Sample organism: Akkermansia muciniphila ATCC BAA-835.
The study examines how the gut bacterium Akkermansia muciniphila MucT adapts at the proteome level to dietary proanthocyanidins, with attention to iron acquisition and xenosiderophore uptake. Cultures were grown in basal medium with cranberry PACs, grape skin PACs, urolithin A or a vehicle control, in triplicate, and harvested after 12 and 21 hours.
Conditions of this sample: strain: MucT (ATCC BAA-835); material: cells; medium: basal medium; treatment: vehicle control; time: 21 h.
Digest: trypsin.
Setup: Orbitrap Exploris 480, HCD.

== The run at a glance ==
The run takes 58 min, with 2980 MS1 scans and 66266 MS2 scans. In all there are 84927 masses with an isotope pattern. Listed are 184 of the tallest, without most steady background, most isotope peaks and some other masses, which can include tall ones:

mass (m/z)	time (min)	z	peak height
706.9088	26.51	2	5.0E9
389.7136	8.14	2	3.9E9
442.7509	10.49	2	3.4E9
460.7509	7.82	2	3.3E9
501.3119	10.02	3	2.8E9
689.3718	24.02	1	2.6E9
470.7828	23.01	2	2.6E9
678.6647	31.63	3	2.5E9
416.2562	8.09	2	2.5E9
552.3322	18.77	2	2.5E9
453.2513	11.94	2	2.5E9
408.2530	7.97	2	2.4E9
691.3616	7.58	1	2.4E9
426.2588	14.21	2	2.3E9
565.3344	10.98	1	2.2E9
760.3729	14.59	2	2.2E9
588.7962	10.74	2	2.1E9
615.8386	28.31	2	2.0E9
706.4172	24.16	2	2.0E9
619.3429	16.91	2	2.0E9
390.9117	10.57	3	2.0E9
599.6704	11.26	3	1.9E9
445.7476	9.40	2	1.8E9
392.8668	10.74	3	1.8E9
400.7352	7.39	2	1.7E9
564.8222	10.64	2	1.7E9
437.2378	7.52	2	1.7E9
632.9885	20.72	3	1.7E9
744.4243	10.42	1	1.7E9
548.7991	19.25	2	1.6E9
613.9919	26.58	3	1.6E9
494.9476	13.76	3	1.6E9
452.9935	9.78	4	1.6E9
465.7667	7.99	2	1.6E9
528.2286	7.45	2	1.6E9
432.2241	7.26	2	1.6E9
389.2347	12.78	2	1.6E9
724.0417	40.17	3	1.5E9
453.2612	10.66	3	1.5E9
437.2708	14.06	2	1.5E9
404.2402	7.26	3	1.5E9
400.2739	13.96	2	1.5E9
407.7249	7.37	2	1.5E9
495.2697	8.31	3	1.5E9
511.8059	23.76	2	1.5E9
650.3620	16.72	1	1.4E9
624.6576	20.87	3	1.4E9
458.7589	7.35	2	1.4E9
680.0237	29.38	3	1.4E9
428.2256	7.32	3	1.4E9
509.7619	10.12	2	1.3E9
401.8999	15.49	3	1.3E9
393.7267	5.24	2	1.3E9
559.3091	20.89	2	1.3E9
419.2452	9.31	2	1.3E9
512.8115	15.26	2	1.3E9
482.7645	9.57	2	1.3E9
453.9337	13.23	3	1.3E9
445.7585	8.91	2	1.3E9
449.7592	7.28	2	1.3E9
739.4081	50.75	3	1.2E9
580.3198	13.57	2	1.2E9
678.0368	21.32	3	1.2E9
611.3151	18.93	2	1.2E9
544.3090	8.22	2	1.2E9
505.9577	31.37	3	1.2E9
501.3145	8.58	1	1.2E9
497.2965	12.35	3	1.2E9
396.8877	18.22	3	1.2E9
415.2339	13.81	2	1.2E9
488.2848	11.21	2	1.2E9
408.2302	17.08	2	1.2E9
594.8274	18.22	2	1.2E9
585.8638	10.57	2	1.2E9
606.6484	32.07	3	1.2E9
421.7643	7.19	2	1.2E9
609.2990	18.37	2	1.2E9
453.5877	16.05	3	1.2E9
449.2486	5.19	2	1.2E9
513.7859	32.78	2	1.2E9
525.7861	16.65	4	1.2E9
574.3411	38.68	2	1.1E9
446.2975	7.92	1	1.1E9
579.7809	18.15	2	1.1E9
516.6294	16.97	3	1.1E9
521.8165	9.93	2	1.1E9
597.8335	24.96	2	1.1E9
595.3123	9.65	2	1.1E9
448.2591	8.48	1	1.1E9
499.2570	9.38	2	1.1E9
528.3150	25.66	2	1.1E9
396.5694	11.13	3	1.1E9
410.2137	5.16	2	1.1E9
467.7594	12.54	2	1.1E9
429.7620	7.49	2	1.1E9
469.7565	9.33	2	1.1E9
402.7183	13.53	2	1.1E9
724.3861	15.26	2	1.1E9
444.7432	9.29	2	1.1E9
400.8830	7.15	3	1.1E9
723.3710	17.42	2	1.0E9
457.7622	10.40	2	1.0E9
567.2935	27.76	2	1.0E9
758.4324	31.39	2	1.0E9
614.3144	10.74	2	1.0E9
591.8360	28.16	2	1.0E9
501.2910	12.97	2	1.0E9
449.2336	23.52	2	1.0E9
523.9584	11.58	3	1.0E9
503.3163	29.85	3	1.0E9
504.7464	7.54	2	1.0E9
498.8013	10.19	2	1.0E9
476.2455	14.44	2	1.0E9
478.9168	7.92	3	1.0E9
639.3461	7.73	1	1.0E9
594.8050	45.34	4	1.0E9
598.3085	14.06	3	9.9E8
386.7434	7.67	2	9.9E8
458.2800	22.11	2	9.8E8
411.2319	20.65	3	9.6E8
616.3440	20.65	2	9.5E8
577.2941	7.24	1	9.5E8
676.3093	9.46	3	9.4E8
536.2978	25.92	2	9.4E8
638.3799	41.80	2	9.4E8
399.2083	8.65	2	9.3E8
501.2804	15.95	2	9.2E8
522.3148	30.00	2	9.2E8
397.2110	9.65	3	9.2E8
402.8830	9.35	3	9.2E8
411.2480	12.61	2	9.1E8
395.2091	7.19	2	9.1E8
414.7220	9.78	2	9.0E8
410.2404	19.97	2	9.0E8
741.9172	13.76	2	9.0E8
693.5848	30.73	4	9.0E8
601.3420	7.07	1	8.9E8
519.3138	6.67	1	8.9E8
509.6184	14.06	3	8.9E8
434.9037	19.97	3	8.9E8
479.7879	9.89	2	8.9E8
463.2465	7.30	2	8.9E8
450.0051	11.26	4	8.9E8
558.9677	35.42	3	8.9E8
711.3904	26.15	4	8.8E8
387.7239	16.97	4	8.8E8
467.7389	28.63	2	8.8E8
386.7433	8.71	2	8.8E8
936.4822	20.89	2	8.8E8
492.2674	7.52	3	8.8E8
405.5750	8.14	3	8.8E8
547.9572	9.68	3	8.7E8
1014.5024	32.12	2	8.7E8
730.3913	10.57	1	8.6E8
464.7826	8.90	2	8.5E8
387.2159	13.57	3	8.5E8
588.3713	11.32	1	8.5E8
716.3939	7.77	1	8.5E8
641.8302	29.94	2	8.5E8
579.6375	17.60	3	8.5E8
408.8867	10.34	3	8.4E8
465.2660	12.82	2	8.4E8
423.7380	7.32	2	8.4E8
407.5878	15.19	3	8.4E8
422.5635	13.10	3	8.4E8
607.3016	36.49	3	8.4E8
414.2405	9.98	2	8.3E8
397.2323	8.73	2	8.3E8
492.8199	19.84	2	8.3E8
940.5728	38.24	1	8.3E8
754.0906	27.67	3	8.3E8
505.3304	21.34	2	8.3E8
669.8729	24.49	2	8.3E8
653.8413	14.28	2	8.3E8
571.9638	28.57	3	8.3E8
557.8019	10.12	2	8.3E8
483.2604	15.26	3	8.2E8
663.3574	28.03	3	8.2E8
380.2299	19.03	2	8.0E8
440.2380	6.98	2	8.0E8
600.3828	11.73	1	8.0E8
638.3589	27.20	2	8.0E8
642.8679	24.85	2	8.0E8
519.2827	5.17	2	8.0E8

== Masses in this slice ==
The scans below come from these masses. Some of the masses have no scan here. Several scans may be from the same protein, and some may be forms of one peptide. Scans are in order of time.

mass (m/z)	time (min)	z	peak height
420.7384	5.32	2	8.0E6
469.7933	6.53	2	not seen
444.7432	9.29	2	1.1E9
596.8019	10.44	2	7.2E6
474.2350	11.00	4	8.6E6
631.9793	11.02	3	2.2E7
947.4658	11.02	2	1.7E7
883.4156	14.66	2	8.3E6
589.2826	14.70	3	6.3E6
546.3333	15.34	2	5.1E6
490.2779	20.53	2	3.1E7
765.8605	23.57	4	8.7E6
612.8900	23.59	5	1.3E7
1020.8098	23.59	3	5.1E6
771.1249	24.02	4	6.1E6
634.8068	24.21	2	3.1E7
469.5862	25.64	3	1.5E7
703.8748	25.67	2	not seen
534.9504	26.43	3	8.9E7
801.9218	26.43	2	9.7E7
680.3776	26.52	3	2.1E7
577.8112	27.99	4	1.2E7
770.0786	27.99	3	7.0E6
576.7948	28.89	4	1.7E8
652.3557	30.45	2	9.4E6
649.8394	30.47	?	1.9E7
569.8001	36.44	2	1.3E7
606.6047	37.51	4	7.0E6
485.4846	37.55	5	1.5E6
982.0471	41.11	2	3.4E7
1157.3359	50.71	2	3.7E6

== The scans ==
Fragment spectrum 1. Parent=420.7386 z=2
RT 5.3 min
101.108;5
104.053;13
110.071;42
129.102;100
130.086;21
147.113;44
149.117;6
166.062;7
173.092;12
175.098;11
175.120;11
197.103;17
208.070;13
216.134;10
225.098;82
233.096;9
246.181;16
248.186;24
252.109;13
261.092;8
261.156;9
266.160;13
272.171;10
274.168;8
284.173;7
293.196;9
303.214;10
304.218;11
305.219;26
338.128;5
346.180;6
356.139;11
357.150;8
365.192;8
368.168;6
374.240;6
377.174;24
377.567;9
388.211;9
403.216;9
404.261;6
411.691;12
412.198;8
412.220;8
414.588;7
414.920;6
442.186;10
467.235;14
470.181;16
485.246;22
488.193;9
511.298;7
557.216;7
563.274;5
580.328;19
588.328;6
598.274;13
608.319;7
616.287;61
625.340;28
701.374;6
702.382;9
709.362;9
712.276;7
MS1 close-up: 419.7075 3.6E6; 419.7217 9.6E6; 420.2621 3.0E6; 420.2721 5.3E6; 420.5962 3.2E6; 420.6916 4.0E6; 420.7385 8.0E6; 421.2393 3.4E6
Ions assigned:
ion	m/z
imm K	101.108
imm H	110.071
y1-H2O	129.102
y1-NH3	130.086
y1	147.113
b2	216.134
y2	261.156
internal-NHL	365.192
y3	374.240
prec-NH3 2+	412.220
b4	467.235
y4	511.298
y5-NH3	608.319
y5	625.340
Best hit: SKNHLNK (confident)
Source protein: Metallophosphoesterase (Amuc_0922, B2UQL9)

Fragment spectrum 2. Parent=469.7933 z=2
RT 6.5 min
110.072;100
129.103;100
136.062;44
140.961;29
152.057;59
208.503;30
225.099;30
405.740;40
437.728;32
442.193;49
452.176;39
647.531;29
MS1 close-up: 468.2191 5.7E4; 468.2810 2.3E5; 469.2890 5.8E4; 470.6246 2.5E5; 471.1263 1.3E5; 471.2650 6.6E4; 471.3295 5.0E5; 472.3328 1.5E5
Ions assigned:
ion	m/z
imm H	110.072
y1-H2O	129.103
y7 2+	405.740
Best hit: KHVKEAVK (possible)
Source protein: von Willebrand factor type A (Amuc_1777, B2UMN9), if the peptide is right

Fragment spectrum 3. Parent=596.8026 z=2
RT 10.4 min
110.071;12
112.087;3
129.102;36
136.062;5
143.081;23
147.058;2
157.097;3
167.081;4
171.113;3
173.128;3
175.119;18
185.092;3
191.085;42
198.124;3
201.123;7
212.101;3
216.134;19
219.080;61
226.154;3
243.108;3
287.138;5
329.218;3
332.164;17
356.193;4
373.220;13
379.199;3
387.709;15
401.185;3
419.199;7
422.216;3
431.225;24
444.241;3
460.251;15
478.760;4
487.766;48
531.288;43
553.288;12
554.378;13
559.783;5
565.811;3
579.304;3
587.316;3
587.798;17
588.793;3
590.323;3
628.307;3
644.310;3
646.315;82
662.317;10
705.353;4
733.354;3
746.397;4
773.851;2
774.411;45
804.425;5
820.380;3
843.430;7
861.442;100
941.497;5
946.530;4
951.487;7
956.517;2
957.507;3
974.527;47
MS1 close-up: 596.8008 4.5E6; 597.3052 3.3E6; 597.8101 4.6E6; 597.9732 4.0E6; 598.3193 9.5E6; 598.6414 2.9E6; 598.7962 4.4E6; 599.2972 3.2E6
Ions assigned:
ion	m/z
imm R-NH3	112.087
internal-SP-CO	157.097
internal-SP-H2O	167.081
internal-LS-CO	173.128
y1	175.119
internal-SP	185.092
a2	191.085
internal-SK-H2O	198.124
internal-LS	201.123
internal-SK	216.134
b2	219.080
internal-LSK	329.218
b3	332.164
y3-NH3	356.193
y3	373.220
y7-NH3 2+	379.199
y7 2+	387.709
b4-H2O	401.185
b4	419.199
y8-H2O 2+	422.216
y8 2+	431.225
y4	460.251
y9-H2O 2+	478.760
y9 2+	487.766
y5	531.288
y10 2+	553.288
prec-H2O 2+	587.798
y6-H2O	628.307
b6-H2O	644.310
y6	646.315
b6	662.317
b7	733.354
y7	774.411
b8	820.380
y8-H2O	843.430
y8	861.442
y9-H2O	956.517
y9-NH3	957.507
y9	974.527
Best hit: SMLSKDASPTR (confident)
Source protein: von Willebrand factor type A (Amuc_1777, B2UMN9)

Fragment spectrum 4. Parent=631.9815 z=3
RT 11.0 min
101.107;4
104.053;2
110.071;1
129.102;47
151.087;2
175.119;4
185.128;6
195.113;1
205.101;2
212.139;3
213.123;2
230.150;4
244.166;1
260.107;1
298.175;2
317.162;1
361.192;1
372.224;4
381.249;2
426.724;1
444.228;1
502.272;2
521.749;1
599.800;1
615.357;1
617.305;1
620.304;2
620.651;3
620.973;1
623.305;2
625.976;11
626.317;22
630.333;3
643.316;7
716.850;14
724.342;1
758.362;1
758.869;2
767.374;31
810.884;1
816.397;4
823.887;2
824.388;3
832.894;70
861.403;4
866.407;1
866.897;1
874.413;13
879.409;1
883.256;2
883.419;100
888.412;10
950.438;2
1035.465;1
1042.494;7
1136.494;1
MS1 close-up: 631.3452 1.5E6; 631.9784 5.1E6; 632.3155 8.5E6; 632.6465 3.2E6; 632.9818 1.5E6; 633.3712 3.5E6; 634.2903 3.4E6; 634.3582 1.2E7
Ions assigned:
ion	m/z
a1	101.107
imm M	104.053
y1	175.119
b2-H2O	212.139
b2-NH3	213.123
b2	230.150
b3	361.192
b7 2+	426.724
b4-H2O	444.228
y4	502.272
y9 2+	521.749
y10 2+	599.800
prec-H2O 3+	625.976
y5	630.333
y11 2+	643.316
y12 2+	716.850
y13-H2O 2+	758.362
y13-NH3 2+	758.869
y13 2+	767.374
y7	816.397
y14-H2O 2+	823.887
y14-NH3 2+	824.388
y14 2+	832.894
y15-H2O 2+	874.413
y15 2+	883.419
y9	1042.494
Best hit: KTMTFSRPEGEQQQAR (confident)
Source protein: von Willebrand factor type A (Amuc_1777, B2UMN9)

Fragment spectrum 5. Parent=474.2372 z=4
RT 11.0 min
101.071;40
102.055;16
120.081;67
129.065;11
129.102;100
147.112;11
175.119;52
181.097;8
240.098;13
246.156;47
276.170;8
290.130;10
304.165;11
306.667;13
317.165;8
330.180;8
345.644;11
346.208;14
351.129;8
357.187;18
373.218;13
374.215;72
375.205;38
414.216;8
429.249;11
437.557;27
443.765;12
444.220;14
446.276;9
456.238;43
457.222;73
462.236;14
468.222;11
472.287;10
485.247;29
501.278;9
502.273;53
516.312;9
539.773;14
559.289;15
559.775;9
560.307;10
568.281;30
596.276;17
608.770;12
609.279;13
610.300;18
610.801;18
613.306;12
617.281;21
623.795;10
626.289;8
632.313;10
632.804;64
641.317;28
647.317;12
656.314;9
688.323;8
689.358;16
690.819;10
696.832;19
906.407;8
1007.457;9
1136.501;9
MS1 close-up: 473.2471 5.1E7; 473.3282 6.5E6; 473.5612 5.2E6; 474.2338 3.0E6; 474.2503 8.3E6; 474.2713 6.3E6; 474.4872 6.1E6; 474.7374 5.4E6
Ions assigned:
ion	m/z
imm Q	101.071
imm E	102.055
imm F	120.081
y1	175.119
b3 2+	181.097
y2	246.156
b8 3+	317.165
y3-NH3	357.187
y3	374.215
b4	462.236
y4-NH3	485.247
y4	502.273
b9 2+	539.773
b10-NH3 2+	559.775
b10 2+	568.281
y5-NH3	613.306
b11-H2O 2+	623.795
b11 2+	632.804
b12-NH3 2+	688.323
b12 2+	696.832
Best hit: KTMTFSRPEGEQQQAR (confident)
Source protein: von Willebrand factor type A (Amuc_1777, B2UMN9)

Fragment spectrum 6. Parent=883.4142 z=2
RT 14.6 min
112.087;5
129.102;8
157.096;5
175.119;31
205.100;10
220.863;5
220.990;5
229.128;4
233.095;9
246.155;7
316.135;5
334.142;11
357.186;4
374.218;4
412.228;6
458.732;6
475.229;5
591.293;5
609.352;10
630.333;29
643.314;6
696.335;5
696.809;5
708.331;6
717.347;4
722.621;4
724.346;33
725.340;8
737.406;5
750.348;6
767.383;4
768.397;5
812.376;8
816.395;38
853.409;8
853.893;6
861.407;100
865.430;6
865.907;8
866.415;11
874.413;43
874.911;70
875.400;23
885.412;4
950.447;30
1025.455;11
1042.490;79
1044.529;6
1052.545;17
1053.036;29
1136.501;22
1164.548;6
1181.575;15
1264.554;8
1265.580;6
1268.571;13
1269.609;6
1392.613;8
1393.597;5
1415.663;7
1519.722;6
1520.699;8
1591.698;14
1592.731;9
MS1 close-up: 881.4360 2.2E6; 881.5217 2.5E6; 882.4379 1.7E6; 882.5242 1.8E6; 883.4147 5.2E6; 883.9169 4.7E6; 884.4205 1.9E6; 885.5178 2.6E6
Compared with scan 5, this peptide measures about 128.11 Da lighter. The peaks in common include scan 5's y1, y2 and y3.
Ions assigned:
ion	m/z
imm R-NH3	112.087
y1	175.119
a2	205.100
y2-NH3	229.128
b2	233.095
y2	246.155
b3-H2O	316.135
b3	334.142
y3-NH3	357.186
y3	374.218
y10-NH3 2+	591.293
y5	630.333
y11 2+	643.314
b12 2+	696.809
y12-NH3 2+	708.331
b6	724.346
y13 2+	767.383
y7	816.395
prec-H2O 2+	874.413
prec-NH3 2+	874.911
b8	950.447
y9-NH3	1025.455
y9	1042.490
b10	1136.501
y10-NH3	1181.575
b11	1264.554
b12	1392.613
y12-NH3	1415.663
b13	1520.699
b14	1591.698
Best hit: TMTFSRPEGEQQQAR (probable)
Source protein: von Willebrand factor type A (Amuc_1777, B2UMN9)

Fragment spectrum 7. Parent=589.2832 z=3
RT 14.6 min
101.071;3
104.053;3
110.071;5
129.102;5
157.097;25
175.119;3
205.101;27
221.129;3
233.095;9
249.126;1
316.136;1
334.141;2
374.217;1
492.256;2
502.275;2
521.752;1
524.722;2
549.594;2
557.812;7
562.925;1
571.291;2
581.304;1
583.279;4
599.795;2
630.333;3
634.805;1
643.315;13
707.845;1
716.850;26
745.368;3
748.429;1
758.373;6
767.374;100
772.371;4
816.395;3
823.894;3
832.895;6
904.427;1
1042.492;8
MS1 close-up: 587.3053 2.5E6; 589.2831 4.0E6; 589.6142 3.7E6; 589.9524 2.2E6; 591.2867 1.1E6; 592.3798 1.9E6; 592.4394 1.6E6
The same neutral mass as scan 6, in a different charge state and at about the same time. Shared peaks include scan 6's b3, y1, y3, y5, y7, y9, y11 2+ and y13 2+.
Ions assigned:
ion	m/z
imm Q	101.071
imm M	104.053
y1	175.119
a2	205.101
internal-TF-CO	221.129
b2	233.095
internal-TF	249.126
b3-H2O	316.136
b3	334.141
y3	374.217
internal-TFSR	492.256
y4	502.275
y9 2+	521.752
prec-H2O 3+	583.279
y10 2+	599.795
y5	630.333
y11-NH3 2+	634.805
y11 2+	643.315
y12-H2O 2+	707.845
y12 2+	716.850
y13-H2O 2+	758.373
y13 2+	767.374
y7	816.395
y14-H2O 2+	823.894
y14 2+	832.895
y9	1042.492
Best hit: TMTFSRPEGEQQQAR (confident)
Source protein: von Willebrand factor type A (Amuc_1777, B2UMN9)

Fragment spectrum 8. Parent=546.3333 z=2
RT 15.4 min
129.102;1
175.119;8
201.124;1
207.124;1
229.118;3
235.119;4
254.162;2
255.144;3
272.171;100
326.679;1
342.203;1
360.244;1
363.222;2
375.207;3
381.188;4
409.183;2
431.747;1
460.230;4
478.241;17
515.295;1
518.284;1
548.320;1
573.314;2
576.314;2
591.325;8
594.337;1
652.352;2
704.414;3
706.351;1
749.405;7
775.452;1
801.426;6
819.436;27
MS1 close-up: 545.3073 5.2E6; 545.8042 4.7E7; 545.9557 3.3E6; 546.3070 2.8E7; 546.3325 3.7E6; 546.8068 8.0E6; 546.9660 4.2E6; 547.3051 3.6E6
Ions assigned:
ion	m/z
y1	175.119
y4	594.337
Best hit: LATLVKQYR (probable)
Source protein: Metallophosphoesterase (Amuc_0922, B2UQL9)

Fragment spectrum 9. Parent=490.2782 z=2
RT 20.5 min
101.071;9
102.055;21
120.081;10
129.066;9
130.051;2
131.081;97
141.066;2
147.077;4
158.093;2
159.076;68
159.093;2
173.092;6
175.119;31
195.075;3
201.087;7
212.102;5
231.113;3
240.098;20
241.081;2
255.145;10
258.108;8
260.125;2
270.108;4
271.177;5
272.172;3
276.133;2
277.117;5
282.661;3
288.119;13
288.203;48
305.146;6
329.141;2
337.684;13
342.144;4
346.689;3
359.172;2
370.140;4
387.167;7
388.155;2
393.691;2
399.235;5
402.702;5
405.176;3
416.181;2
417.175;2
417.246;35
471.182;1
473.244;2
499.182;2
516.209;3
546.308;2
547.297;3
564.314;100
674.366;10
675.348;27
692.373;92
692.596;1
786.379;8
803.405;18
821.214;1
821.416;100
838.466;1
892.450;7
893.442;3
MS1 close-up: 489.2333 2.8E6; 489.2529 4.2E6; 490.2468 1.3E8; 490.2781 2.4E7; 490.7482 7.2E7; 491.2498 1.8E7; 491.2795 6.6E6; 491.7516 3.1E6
Ions assigned: no ion series assigned
Best hit: unassigned
Seems to contain ions of: SAEQFEIR/2 at m/z 490.25, with b2 159.076, y1 175.119, b3 288.119, y2 288.203, b4 416.181, y3 417.246, y4 564.314, y5 692.373, y6 821.416, y7 892.450

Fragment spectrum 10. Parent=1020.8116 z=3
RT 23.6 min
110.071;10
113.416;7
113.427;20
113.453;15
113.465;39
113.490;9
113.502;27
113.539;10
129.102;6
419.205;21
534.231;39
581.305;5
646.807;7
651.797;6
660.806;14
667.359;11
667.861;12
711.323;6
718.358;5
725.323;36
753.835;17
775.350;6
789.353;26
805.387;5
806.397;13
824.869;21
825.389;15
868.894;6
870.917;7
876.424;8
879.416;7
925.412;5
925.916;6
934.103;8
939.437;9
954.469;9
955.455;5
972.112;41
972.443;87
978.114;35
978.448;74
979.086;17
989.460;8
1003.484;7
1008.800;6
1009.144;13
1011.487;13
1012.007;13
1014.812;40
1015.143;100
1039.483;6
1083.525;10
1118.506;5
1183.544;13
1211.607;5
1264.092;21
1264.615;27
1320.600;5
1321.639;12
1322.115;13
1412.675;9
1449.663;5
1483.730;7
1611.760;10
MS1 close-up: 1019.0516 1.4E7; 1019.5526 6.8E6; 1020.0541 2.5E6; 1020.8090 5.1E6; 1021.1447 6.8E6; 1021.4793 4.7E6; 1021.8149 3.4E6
Ions assigned:
ion	m/z
imm H	110.071
y1-H2O	129.102
b3	419.205
b4	534.231
y4	581.305
b12-H2O 2+	651.797
b12 2+	660.806
b6	718.358
b13 2+	725.323
b14 2+	753.835
b15 2+	789.353
b7	805.387
y14 2+	806.397
b16 2+	824.869
y15 2+	870.917
b8	876.424
b18 2+	925.412
b18 2+ 13C	925.916
y16 2+	939.437
y7	954.469
b19 2+	989.460
y18 2+	1011.487
prec-H2O 3+	1014.812
prec-NH3 3+	1015.143
b9	1039.483
y8	1083.525
b21 2+	1118.506
b11	1183.544
y9	1211.607
y23 2+	1264.092
b12	1320.600
y11	1412.675
b13	1449.663
y12	1483.730
y14	1611.760
Best hit: RFDDALSAYGSHEGAASNKEEMLRYDK (confident)
Source protein: von Willebrand factor type A (Amuc_1777, B2UMN9)

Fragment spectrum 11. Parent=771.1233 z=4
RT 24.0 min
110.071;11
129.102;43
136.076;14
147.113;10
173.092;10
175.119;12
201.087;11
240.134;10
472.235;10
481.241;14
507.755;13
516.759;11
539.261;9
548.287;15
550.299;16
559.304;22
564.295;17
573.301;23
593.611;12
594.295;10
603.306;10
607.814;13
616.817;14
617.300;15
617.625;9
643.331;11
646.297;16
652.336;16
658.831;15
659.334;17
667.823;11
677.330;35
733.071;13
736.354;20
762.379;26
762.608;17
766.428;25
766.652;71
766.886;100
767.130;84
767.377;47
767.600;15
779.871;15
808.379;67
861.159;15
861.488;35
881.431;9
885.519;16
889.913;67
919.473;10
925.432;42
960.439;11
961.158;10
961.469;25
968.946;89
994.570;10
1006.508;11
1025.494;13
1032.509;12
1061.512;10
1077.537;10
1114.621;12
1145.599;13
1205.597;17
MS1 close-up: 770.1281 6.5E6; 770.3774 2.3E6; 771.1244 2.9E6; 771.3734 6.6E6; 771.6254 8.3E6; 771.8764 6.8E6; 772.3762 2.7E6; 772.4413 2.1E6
Ions assigned:
ion	m/z
imm H	110.071
imm Y	136.076
a2	173.092
y1	175.119
b2	201.087
b8-H2O 2+	472.235
b8 2+	481.241
b9-H2O 2+	507.755
b9 2+	516.759
y4	548.287
b10-H2O 2+	564.295
b10 2+	573.301
y16 3+	593.611
y11-H2O 2+	594.295
y11 2+	603.306
b11-H2O 2+	607.814
b11 2+	616.817
b12-H2O 2+	643.331
y18 3+	646.297
b12 2+	652.336
y12 2+	667.823
y5	677.330
y13 2+	736.354
b14 2+	762.379
y14 2+	779.871
y15 2+	808.379
y16 2+	889.913
y7	919.473
y17 2+	925.432
y18-NH3 2+	960.439
b8	961.469
y18 2+	968.946
y8	1006.508
y19 2+	1025.494
b9	1032.509
y9	1077.537
b10	1145.599
y11	1205.597
Best hit: EAVKRFDDALSAYGSHEGAASNKEEMLR (confident)
Source protein: von Willebrand factor type A (Amuc_1777, B2UMN9)

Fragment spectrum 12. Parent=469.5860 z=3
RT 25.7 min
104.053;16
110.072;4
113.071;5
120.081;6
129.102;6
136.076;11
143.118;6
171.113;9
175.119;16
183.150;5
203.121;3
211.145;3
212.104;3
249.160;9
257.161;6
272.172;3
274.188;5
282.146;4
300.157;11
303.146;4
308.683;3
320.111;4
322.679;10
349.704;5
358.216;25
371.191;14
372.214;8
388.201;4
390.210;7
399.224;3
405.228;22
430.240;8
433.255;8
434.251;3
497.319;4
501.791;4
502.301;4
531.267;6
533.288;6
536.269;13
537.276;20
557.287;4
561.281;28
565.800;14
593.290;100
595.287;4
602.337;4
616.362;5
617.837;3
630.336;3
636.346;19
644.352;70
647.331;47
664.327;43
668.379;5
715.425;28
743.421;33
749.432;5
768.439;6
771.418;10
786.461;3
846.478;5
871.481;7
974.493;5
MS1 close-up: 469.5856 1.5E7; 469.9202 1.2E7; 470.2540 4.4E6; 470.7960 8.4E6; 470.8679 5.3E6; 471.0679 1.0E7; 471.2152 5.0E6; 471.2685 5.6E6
Ions assigned:
ion	m/z
imm M	104.053
imm Y	136.076
internal-VA-CO	143.118
internal-VA	171.113
y1	175.119
internal-PN	212.104
a2	249.160
y2-NH3	257.161
y2	274.188
internal-GMM	320.111
b5 2+	322.679
b6 2+	372.214
y3-NH3	388.201
b7-NH3 2+	399.224
y3	405.228
b3	433.255
internal-YRPN	531.267
y4	536.269
y10-NH3 2+	557.287
y10 2+	565.800
y5	593.290
b5	644.352
y11 2+	647.331
y6	664.327
a6	715.425
b6	743.421
b8	871.481
y9	974.493
Best hit: LYRPNVAGMMVR (confident)
Source protein: NUDIX hydrolase (Amuc_2021, B2UP60)
Probable co-eluting peptide: RATTMPLVFQSR/3 at m/z 469.59, with y3 390.210, b4 430.240, y4 537.276, b5 561.281, y5 636.346, y6 749.432, b7 771.418, y7 846.478

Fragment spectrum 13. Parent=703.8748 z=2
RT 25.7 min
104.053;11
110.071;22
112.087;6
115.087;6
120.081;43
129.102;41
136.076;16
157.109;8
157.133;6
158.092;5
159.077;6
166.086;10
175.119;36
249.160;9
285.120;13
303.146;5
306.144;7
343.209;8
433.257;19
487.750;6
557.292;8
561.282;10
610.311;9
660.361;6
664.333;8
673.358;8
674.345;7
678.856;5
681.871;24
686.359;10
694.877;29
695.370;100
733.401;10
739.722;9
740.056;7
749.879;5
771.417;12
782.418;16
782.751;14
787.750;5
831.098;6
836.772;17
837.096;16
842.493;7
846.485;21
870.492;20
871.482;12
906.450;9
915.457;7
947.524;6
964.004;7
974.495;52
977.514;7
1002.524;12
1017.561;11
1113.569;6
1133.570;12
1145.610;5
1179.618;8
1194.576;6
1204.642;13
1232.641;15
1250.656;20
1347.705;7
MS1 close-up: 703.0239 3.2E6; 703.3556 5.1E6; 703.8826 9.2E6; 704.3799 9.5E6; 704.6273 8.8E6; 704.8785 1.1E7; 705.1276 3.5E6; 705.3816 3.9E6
Same neutral mass as scan 12, in a different charge state and at about the same time. Shared peaks include that scan's b3, b8, y1, y6 and y9.
Ions assigned:
ion	m/z
imm M	104.053
imm R-NH3	112.087
imm Y	136.076
y1-H2O	157.109
y1-NH3	158.092
y1	175.119
a2	249.160
b3	433.257
y9 2+	487.750
y10-NH3 2+	557.292
y6	664.333
prec-H2O 2+	694.877
prec-NH3 2+	695.370
b8	871.482
y9	974.495
b9	1002.524
y10-NH3	1113.569
b10	1133.570
a11	1204.642
b11	1232.641
Best hit: LYRPNVAGMMVR (confident)
Source protein: NUDIX hydrolase (Amuc_2021, B2UP60)
Probable co-eluting peptide: RATTMPLVFQSR/2 at m/z 703.88, with b5 561.282, b7 771.417, y7 846.485, b8 870.492, b9 1017.561, y10 1179.618, y11 1250.656

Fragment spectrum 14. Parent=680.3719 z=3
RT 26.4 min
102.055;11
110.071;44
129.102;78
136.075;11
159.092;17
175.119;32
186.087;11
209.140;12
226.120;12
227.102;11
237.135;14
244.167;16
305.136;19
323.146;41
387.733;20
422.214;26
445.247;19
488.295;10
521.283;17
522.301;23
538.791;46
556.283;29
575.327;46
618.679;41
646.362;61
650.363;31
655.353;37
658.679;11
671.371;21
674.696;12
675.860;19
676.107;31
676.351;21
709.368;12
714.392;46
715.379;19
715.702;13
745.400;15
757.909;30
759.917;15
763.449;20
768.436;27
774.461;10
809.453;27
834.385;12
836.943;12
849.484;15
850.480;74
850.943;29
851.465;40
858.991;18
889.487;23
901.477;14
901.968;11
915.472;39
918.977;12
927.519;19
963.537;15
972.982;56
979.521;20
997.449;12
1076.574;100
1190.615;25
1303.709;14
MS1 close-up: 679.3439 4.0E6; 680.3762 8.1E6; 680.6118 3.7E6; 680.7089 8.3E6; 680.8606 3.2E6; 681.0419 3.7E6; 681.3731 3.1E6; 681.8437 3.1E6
Ions assigned:
ion	m/z
imm E	102.055
imm H	110.071
imm Y	136.075
y1	175.119
b2	186.087
internal-HV-CO	209.140
internal-PE	227.102
internal-HV	237.135
b3-H2O	305.136
b3	323.146
b4	422.214
b5	521.283
y4	522.301
y9 2+	538.791
y16 3+	618.679
y5	650.363
prec-NH3 3+	674.696
y13 2+	759.917
y6	763.449
y14 2+	809.453
y7	850.480
y15 2+	858.991
y16 2+	927.519
b9	963.537
y8	979.521
y9	1076.574
y10	1190.615
y11	1303.709
Best hit: GQHVVSKLNPESLQYLAR (confident)
Source protein: von Willebrand factor type A (Amuc_1777, B2UMN9)
Probable co-eluting peptide: RGDNLVIIADGKNKILYTTDGSEPK/4 at m/z 680.12, with y2 244.167, b5 556.283, b6 655.353, b7 768.436, y8 834.385, y9 997.449

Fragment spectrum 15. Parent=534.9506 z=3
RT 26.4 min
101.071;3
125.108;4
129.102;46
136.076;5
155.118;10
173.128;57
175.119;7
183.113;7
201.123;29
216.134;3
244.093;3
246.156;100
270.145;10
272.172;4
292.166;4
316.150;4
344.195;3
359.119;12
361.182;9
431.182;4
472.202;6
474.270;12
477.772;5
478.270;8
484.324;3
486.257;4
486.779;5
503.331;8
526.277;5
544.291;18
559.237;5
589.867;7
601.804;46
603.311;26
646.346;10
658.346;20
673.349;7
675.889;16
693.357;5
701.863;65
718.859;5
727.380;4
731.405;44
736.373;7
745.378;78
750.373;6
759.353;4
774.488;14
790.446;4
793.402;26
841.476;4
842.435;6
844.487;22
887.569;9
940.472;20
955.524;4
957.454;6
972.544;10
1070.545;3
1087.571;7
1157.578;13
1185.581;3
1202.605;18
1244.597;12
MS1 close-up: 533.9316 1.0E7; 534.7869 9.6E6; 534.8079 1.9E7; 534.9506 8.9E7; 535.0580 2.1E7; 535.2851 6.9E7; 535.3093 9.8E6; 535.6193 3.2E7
Ions assigned:
ion	m/z
imm Q	101.071
a2	173.128
y1	175.119
b2-H2O	183.113
b2	201.123
internal-DQ	244.093
y2	246.156
b3-H2O	270.145
internal-SID	316.150
internal-DDQ	359.119
y3	361.182
internal-IDDQ	472.202
y4	474.270
y8-H2O 2+	477.772
y8-NH3 2+	478.270
internal-KEID	486.257
y8 2+	486.779
y9 2+	544.291
y10 2+	601.804
y5	603.311
y11 2+	658.346
y12 2+	701.863
y6	731.405
y13-H2O 2+	736.373
y13 2+	745.378
b7	759.353
y7	844.487
y8-NH3	955.524
y8	972.544
y9-NH3	1070.545
y9	1087.571
y10-NH3	1185.581
y10	1202.605
Best hit: LSSIDDQIKEIDAR (confident)
Source protein: von Willebrand factor type A (Amuc_1777, B2UMN9)
Probable co-eluting peptide: SKQLTDIGDYKITGLSIRK/4 at m/z 534.81, with b2 216.134, b3 344.195, y4 503.331, b6 673.349, y7 774.488, y8 887.569

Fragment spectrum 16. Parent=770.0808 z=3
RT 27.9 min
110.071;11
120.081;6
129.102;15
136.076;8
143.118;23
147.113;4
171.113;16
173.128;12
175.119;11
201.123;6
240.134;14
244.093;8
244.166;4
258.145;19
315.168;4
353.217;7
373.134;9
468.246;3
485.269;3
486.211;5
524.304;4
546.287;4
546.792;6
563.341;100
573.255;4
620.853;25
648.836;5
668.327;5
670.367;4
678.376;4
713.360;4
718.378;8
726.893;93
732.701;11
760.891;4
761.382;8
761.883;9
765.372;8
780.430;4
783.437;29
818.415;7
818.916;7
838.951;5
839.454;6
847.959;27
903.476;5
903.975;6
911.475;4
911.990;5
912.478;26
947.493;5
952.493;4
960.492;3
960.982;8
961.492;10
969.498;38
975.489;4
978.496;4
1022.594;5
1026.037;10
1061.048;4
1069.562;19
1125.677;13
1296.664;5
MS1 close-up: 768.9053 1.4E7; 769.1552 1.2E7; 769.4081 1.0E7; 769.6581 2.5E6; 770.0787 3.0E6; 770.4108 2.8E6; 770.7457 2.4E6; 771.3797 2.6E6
Ions assigned:
ion	m/z
a2	143.118
b2	171.113
internal-SL-CO	173.128
y1	175.119
internal-SL	201.123
b3-H2O	240.134
internal-NE	244.093
b3	258.145
internal-SLN	315.168
b4-H2O	353.217
internal-NEE	373.134
b5-NH3	468.246
b5	485.269
y9 2+	563.341
y10 2+	620.853
y12-NH3 2+	718.378
y12 2+	726.893
y13 2+	783.437
y14-H2O 2+	838.951
y14-H2O 2+ 13C	839.454
y14 2+	847.959
y15-H2O 2+	903.476
y15-H2O 2+ 13C	903.975
y15 2+	912.478
y16-H2O 2+	960.492
y16-NH3 2+	960.982
y16-NH3 2+ 13C	961.492
y16 2+	969.498
y17 2+	1026.037
y18-NH3 2+	1061.048
y18 2+	1069.562
y9	1125.677
Best hit: AVSLNEEIPDDPEVKEIVRR (confident)
Source protein: Metallophosphoesterase (Amuc_0922, B2UQL9)

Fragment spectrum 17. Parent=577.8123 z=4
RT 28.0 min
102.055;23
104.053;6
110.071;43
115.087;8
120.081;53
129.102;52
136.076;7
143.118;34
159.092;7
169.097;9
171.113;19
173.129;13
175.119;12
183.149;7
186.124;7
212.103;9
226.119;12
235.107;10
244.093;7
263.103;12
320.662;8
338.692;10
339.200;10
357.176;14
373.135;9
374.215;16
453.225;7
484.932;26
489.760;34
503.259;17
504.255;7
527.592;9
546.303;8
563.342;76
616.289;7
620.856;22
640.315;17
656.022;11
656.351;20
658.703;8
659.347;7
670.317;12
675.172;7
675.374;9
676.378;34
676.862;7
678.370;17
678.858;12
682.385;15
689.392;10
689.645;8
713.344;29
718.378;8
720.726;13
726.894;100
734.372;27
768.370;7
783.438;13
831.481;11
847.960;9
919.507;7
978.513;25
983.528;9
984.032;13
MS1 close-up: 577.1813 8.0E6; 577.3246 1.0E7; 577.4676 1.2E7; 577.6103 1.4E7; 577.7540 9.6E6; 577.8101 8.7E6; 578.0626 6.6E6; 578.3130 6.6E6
Same neutral mass as scan 16, at another charge and at about the same time. Recurring here: scan 16's b2, y1, y9 2+, y10 2+, y12 2+, y13 2+ and y14 2+.
Ions assigned:
ion	m/z
imm E	102.055
a2	143.118
b2	171.113
y1	175.119
internal-LNE	357.176
internal-NEE	373.135
y12 3+	484.932
y9 2+	563.342
y10 2+	620.856
y11 2+	678.370
y12-NH3 2+	718.378
y12 2+	726.894
y13 2+	783.438
y14 2+	847.960
Best hit: AVSLNEEIPDDPEVKEIVRR (probable)
Source protein: Metallophosphoesterase (Amuc_0922, B2UQL9)

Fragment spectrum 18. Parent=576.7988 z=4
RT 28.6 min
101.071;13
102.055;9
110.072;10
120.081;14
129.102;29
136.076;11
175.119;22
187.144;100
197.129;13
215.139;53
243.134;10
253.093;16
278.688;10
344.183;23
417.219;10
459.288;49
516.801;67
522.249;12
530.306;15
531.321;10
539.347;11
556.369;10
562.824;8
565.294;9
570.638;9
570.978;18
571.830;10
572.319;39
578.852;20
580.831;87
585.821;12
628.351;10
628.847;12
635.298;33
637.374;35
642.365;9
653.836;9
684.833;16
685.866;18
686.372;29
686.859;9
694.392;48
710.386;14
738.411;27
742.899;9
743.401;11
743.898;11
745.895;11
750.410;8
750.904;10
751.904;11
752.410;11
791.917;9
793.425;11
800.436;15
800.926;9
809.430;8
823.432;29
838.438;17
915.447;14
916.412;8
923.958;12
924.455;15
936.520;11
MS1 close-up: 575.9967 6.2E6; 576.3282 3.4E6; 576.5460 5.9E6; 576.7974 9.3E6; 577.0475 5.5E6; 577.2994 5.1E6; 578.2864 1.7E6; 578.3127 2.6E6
Ions assigned:
ion	m/z
imm E	102.055
y1-H2O	129.102
imm Y	136.076
b8 2+	522.249
y4	531.321
b10 2+	635.298
b11 2+	684.833
y5	694.392
y12-H2O 2+	752.410
y6	823.432
y7	936.520
Best hit: KGYRYDYPPEVLEYVREK (probable) / TLELDDNDNLQDTFIPKRR at M+1 (unlikely)
More than one sequence is compatible with the scan.
Source protein: NUDIX hydrolase (Amuc_2021, B2UP60)

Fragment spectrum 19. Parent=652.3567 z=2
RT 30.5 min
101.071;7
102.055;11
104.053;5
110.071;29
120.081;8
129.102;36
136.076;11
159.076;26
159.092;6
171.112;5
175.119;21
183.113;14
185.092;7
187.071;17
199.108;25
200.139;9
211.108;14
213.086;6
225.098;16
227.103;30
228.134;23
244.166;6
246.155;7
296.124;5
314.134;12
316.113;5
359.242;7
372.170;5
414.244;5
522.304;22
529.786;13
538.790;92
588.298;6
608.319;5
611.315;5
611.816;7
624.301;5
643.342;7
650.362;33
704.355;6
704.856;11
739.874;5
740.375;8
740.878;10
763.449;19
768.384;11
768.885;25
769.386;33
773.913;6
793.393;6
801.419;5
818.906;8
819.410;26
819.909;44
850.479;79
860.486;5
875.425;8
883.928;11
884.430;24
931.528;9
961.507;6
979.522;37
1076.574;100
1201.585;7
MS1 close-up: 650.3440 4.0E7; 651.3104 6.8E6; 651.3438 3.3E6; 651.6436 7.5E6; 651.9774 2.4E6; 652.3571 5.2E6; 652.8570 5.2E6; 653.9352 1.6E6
Relative to scan 14, this peptide measures about 735.40 Da lighter. Shared peaks include that scan's y1, y4, y5, y6, y7, y8, y9 and y9 2+. Moved by the same mass: scan 14's b9 to 228.134 (b2 here).
Ions assigned:
ion	m/z
imm Q	101.071
imm E	102.055
imm Y	136.076
y1	175.119
internal-PE-CO	199.108
a2	200.139
b2-NH3	211.108
internal-PE	227.103
b2	228.134
y2	246.155
internal-PES-H2O	296.124
internal-PES	314.134
y3	359.242
y4	522.304
y9-H2O 2+	529.786
y9 2+	538.790
y5	650.362
y6	763.449
y7	850.479
y8-H2O	961.507
y8	979.522
y9	1076.574
Best hit: LNPESLQYLAR (confident)
Source protein: von Willebrand factor type A (Amuc_1777, B2UMN9)

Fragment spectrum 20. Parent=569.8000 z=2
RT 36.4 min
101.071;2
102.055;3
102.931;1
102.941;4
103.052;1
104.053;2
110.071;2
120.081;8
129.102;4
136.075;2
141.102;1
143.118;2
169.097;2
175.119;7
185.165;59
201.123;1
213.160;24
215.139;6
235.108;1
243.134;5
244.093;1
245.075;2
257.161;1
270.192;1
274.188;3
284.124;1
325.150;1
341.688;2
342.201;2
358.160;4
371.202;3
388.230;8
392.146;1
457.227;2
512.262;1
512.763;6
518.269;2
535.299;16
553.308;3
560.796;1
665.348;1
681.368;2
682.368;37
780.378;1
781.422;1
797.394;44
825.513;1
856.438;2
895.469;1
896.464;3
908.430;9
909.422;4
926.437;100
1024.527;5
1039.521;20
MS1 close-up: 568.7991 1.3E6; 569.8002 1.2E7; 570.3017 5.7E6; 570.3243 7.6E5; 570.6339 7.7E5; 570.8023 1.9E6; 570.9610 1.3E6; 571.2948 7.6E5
Ions assigned:
ion	m/z
imm E	102.055
imm F	120.081
y1	175.119
a2	185.165
b2	213.160
internal-LE-CO	215.139
internal-LE	243.134
internal-ED	245.075
y2-NH3	257.161
y2	274.188
y5 2+	341.688
b3	342.201
internal-LED	358.160
y3-NH3	371.202
y3	388.230
internal-EDF	392.146
b4	457.227
y4-NH3	518.269
y4	535.299
prec-H2O 2+	560.796
y5	682.368
y6	797.394
y7-H2O	908.430
y7	926.437
y8	1039.521
Best hit: VLEDFFNVR (confident)
Source protein: NUDIX hydrolase (Amuc_2021, B2UP60)

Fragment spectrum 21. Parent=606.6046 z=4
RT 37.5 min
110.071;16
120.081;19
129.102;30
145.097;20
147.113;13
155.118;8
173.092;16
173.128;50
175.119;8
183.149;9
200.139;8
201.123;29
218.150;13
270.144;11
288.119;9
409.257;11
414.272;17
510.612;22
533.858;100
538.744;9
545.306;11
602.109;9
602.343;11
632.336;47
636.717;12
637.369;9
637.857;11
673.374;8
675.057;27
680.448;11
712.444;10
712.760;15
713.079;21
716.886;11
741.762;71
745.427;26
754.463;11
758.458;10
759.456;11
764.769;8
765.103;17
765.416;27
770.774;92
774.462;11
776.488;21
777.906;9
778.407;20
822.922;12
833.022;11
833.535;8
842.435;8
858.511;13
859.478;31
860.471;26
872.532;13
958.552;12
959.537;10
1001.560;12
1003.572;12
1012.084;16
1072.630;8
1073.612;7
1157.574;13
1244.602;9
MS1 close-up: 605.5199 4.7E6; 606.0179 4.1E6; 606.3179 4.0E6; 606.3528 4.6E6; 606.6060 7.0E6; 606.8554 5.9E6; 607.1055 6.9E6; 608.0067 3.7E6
Ions assigned:
ion	m/z
y1-H2O	129.102
y1	147.113
a2	173.128
y2-H2O	200.139
b2	201.123
y2	218.150
b3-H2O	270.144
y4	414.272
y10 2+	533.858
prec-H2O 4+	602.109
prec-NH3 4+	602.343
y17 3+	636.717
y18 3+	675.057
y13 2+	712.444
y19 3+	712.760
y20 3+	741.762
y21 3+	770.774
y14 2+	776.488
y15 2+	833.022
y18-NH3 2+	1003.572
y18 2+	1012.084
Best hit: LSSIDDQIKEIDARLAKIPVAK (confident)
Source protein: von Willebrand factor type A (Amuc_1777, B2UMN9)
Probable co-eluting peptide: FQDKILIVNLSQLER/3 at m/z 606.02, with y1 175.119, y4 545.306, b5 632.336, b6 745.427, b7 858.511

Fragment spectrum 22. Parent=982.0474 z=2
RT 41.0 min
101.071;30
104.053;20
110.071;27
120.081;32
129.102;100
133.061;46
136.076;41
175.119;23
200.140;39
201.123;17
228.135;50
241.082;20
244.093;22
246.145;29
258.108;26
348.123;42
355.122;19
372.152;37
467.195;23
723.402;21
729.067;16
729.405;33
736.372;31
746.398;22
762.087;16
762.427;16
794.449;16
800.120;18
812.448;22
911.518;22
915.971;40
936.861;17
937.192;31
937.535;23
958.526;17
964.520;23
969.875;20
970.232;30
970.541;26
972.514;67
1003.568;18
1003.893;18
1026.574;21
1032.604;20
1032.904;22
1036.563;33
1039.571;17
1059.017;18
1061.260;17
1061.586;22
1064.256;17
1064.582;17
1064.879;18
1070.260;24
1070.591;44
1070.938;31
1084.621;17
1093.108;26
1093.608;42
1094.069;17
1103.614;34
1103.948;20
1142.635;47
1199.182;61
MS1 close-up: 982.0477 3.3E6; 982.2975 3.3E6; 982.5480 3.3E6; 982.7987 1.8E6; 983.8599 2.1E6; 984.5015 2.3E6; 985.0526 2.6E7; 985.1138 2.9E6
Ions assigned: no ion series assigned
Best hit: no peptide assigned

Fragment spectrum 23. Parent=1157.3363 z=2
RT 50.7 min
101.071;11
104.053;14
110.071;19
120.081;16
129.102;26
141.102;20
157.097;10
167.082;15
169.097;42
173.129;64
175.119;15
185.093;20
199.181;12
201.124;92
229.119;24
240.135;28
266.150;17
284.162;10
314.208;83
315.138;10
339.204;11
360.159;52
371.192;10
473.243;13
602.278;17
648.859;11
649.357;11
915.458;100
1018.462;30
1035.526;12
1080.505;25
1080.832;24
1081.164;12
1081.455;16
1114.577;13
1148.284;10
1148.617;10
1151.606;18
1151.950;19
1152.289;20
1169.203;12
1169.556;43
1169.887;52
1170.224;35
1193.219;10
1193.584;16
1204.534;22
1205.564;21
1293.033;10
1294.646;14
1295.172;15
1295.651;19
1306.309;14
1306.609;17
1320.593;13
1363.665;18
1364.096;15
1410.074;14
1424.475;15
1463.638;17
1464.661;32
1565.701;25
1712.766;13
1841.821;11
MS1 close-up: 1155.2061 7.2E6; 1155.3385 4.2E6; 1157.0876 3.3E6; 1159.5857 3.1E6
Ions assigned: no ion series assigned
Best hit: no peptide assigned

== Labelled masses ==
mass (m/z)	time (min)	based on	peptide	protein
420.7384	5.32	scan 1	SKNHLNK	Metallophosphoesterase (B2UQL9)
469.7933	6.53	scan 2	KHVKEAVK (uncertain)	von Willebrand factor type A (B2UMN9), if the peptide is right
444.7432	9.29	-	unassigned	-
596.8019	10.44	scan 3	SMLSKDASPTR	von Willebrand factor type A (B2UMN9)
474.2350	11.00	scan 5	KTMTFSRPEGEQQQAR	von Willebrand factor type A (B2UMN9)
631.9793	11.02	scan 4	KTMTFSRPEGEQQQAR	von Willebrand factor type A (B2UMN9)
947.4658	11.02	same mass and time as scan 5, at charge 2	KTMTFSRPEGEQQQAR	von Willebrand factor type A (B2UMN9)
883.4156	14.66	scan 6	TMTFSRPEGEQQQAR	von Willebrand factor type A (B2UMN9)
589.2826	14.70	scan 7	TMTFSRPEGEQQQAR	von Willebrand factor type A (B2UMN9)
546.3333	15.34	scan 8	LATLVKQYR	Metallophosphoesterase (B2UQL9)
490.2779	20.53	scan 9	unassigned	-
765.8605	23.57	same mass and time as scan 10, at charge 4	RFDDALSAYGSHEGAASNKEEMLRYDK	von Willebrand factor type A (B2UMN9)
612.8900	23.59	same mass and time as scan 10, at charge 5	RFDDALSAYGSHEGAASNKEEMLRYDK	von Willebrand factor type A (B2UMN9)
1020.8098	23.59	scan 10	RFDDALSAYGSHEGAASNKEEMLRYDK	von Willebrand factor type A (B2UMN9)
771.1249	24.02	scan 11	EAVKRFDDALSAYGSHEGAASNKEEMLR	von Willebrand factor type A (B2UMN9)
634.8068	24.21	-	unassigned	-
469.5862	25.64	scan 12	LYRPNVAGMMVR	NUDIX hydrolase (B2UP60)
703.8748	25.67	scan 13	LYRPNVAGMMVR	NUDIX hydrolase (B2UP60)
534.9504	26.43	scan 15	LSSIDDQIKEIDAR	von Willebrand factor type A (B2UMN9)
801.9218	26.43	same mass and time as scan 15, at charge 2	LSSIDDQIKEIDAR	von Willebrand factor type A (B2UMN9)
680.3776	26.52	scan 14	GQHVVSKLNPESLQYLAR	von Willebrand factor type A (B2UMN9)
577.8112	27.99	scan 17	AVSLNEEIPDDPEVKEIVRR	Metallophosphoesterase (B2UQL9)
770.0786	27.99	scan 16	AVSLNEEIPDDPEVKEIVRR	Metallophosphoesterase (B2UQL9)
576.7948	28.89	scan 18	KGYRYDYPPEVLEYVREK	NUDIX hydrolase (B2UP60)
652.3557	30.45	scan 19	LNPESLQYLAR	von Willebrand factor type A (B2UMN9)
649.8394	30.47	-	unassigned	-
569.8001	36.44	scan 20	VLEDFFNVR	NUDIX hydrolase (B2UP60)
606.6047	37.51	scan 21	LSSIDDQIKEIDARLAKIPVAK	von Willebrand factor type A (B2UMN9)
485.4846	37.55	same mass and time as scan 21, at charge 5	LSSIDDQIKEIDARLAKIPVAK	von Willebrand factor type A (B2UMN9)
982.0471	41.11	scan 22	unassigned	-
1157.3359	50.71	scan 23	unassigned	-

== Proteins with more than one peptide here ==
- Scans 1, 8, 16 and 17: 3 peptides of Metallophosphoesterase (Amuc_0922, B2UQL9). These scans cover residues 49-57, 276-295 and 344-350 of its 485 residues.
- Scans 3, 4, 5, 6, 7, 10, 11, 14, 15, 19 and 21: 9 peptides of von Willebrand factor type A (Amuc_1777, B2UMN9). These scans cover residues 100-110, 249-266, 452-489 and 494-524 of its 754 residues. Scan 2 may belong here too.
- Scans 12, 13, 18 and 20: 3 peptides of NUDIX hydrolase (Amuc_2021, B2UP60). These scans cover residues 4-15, 71-88 and 146-154 of its 158 residues.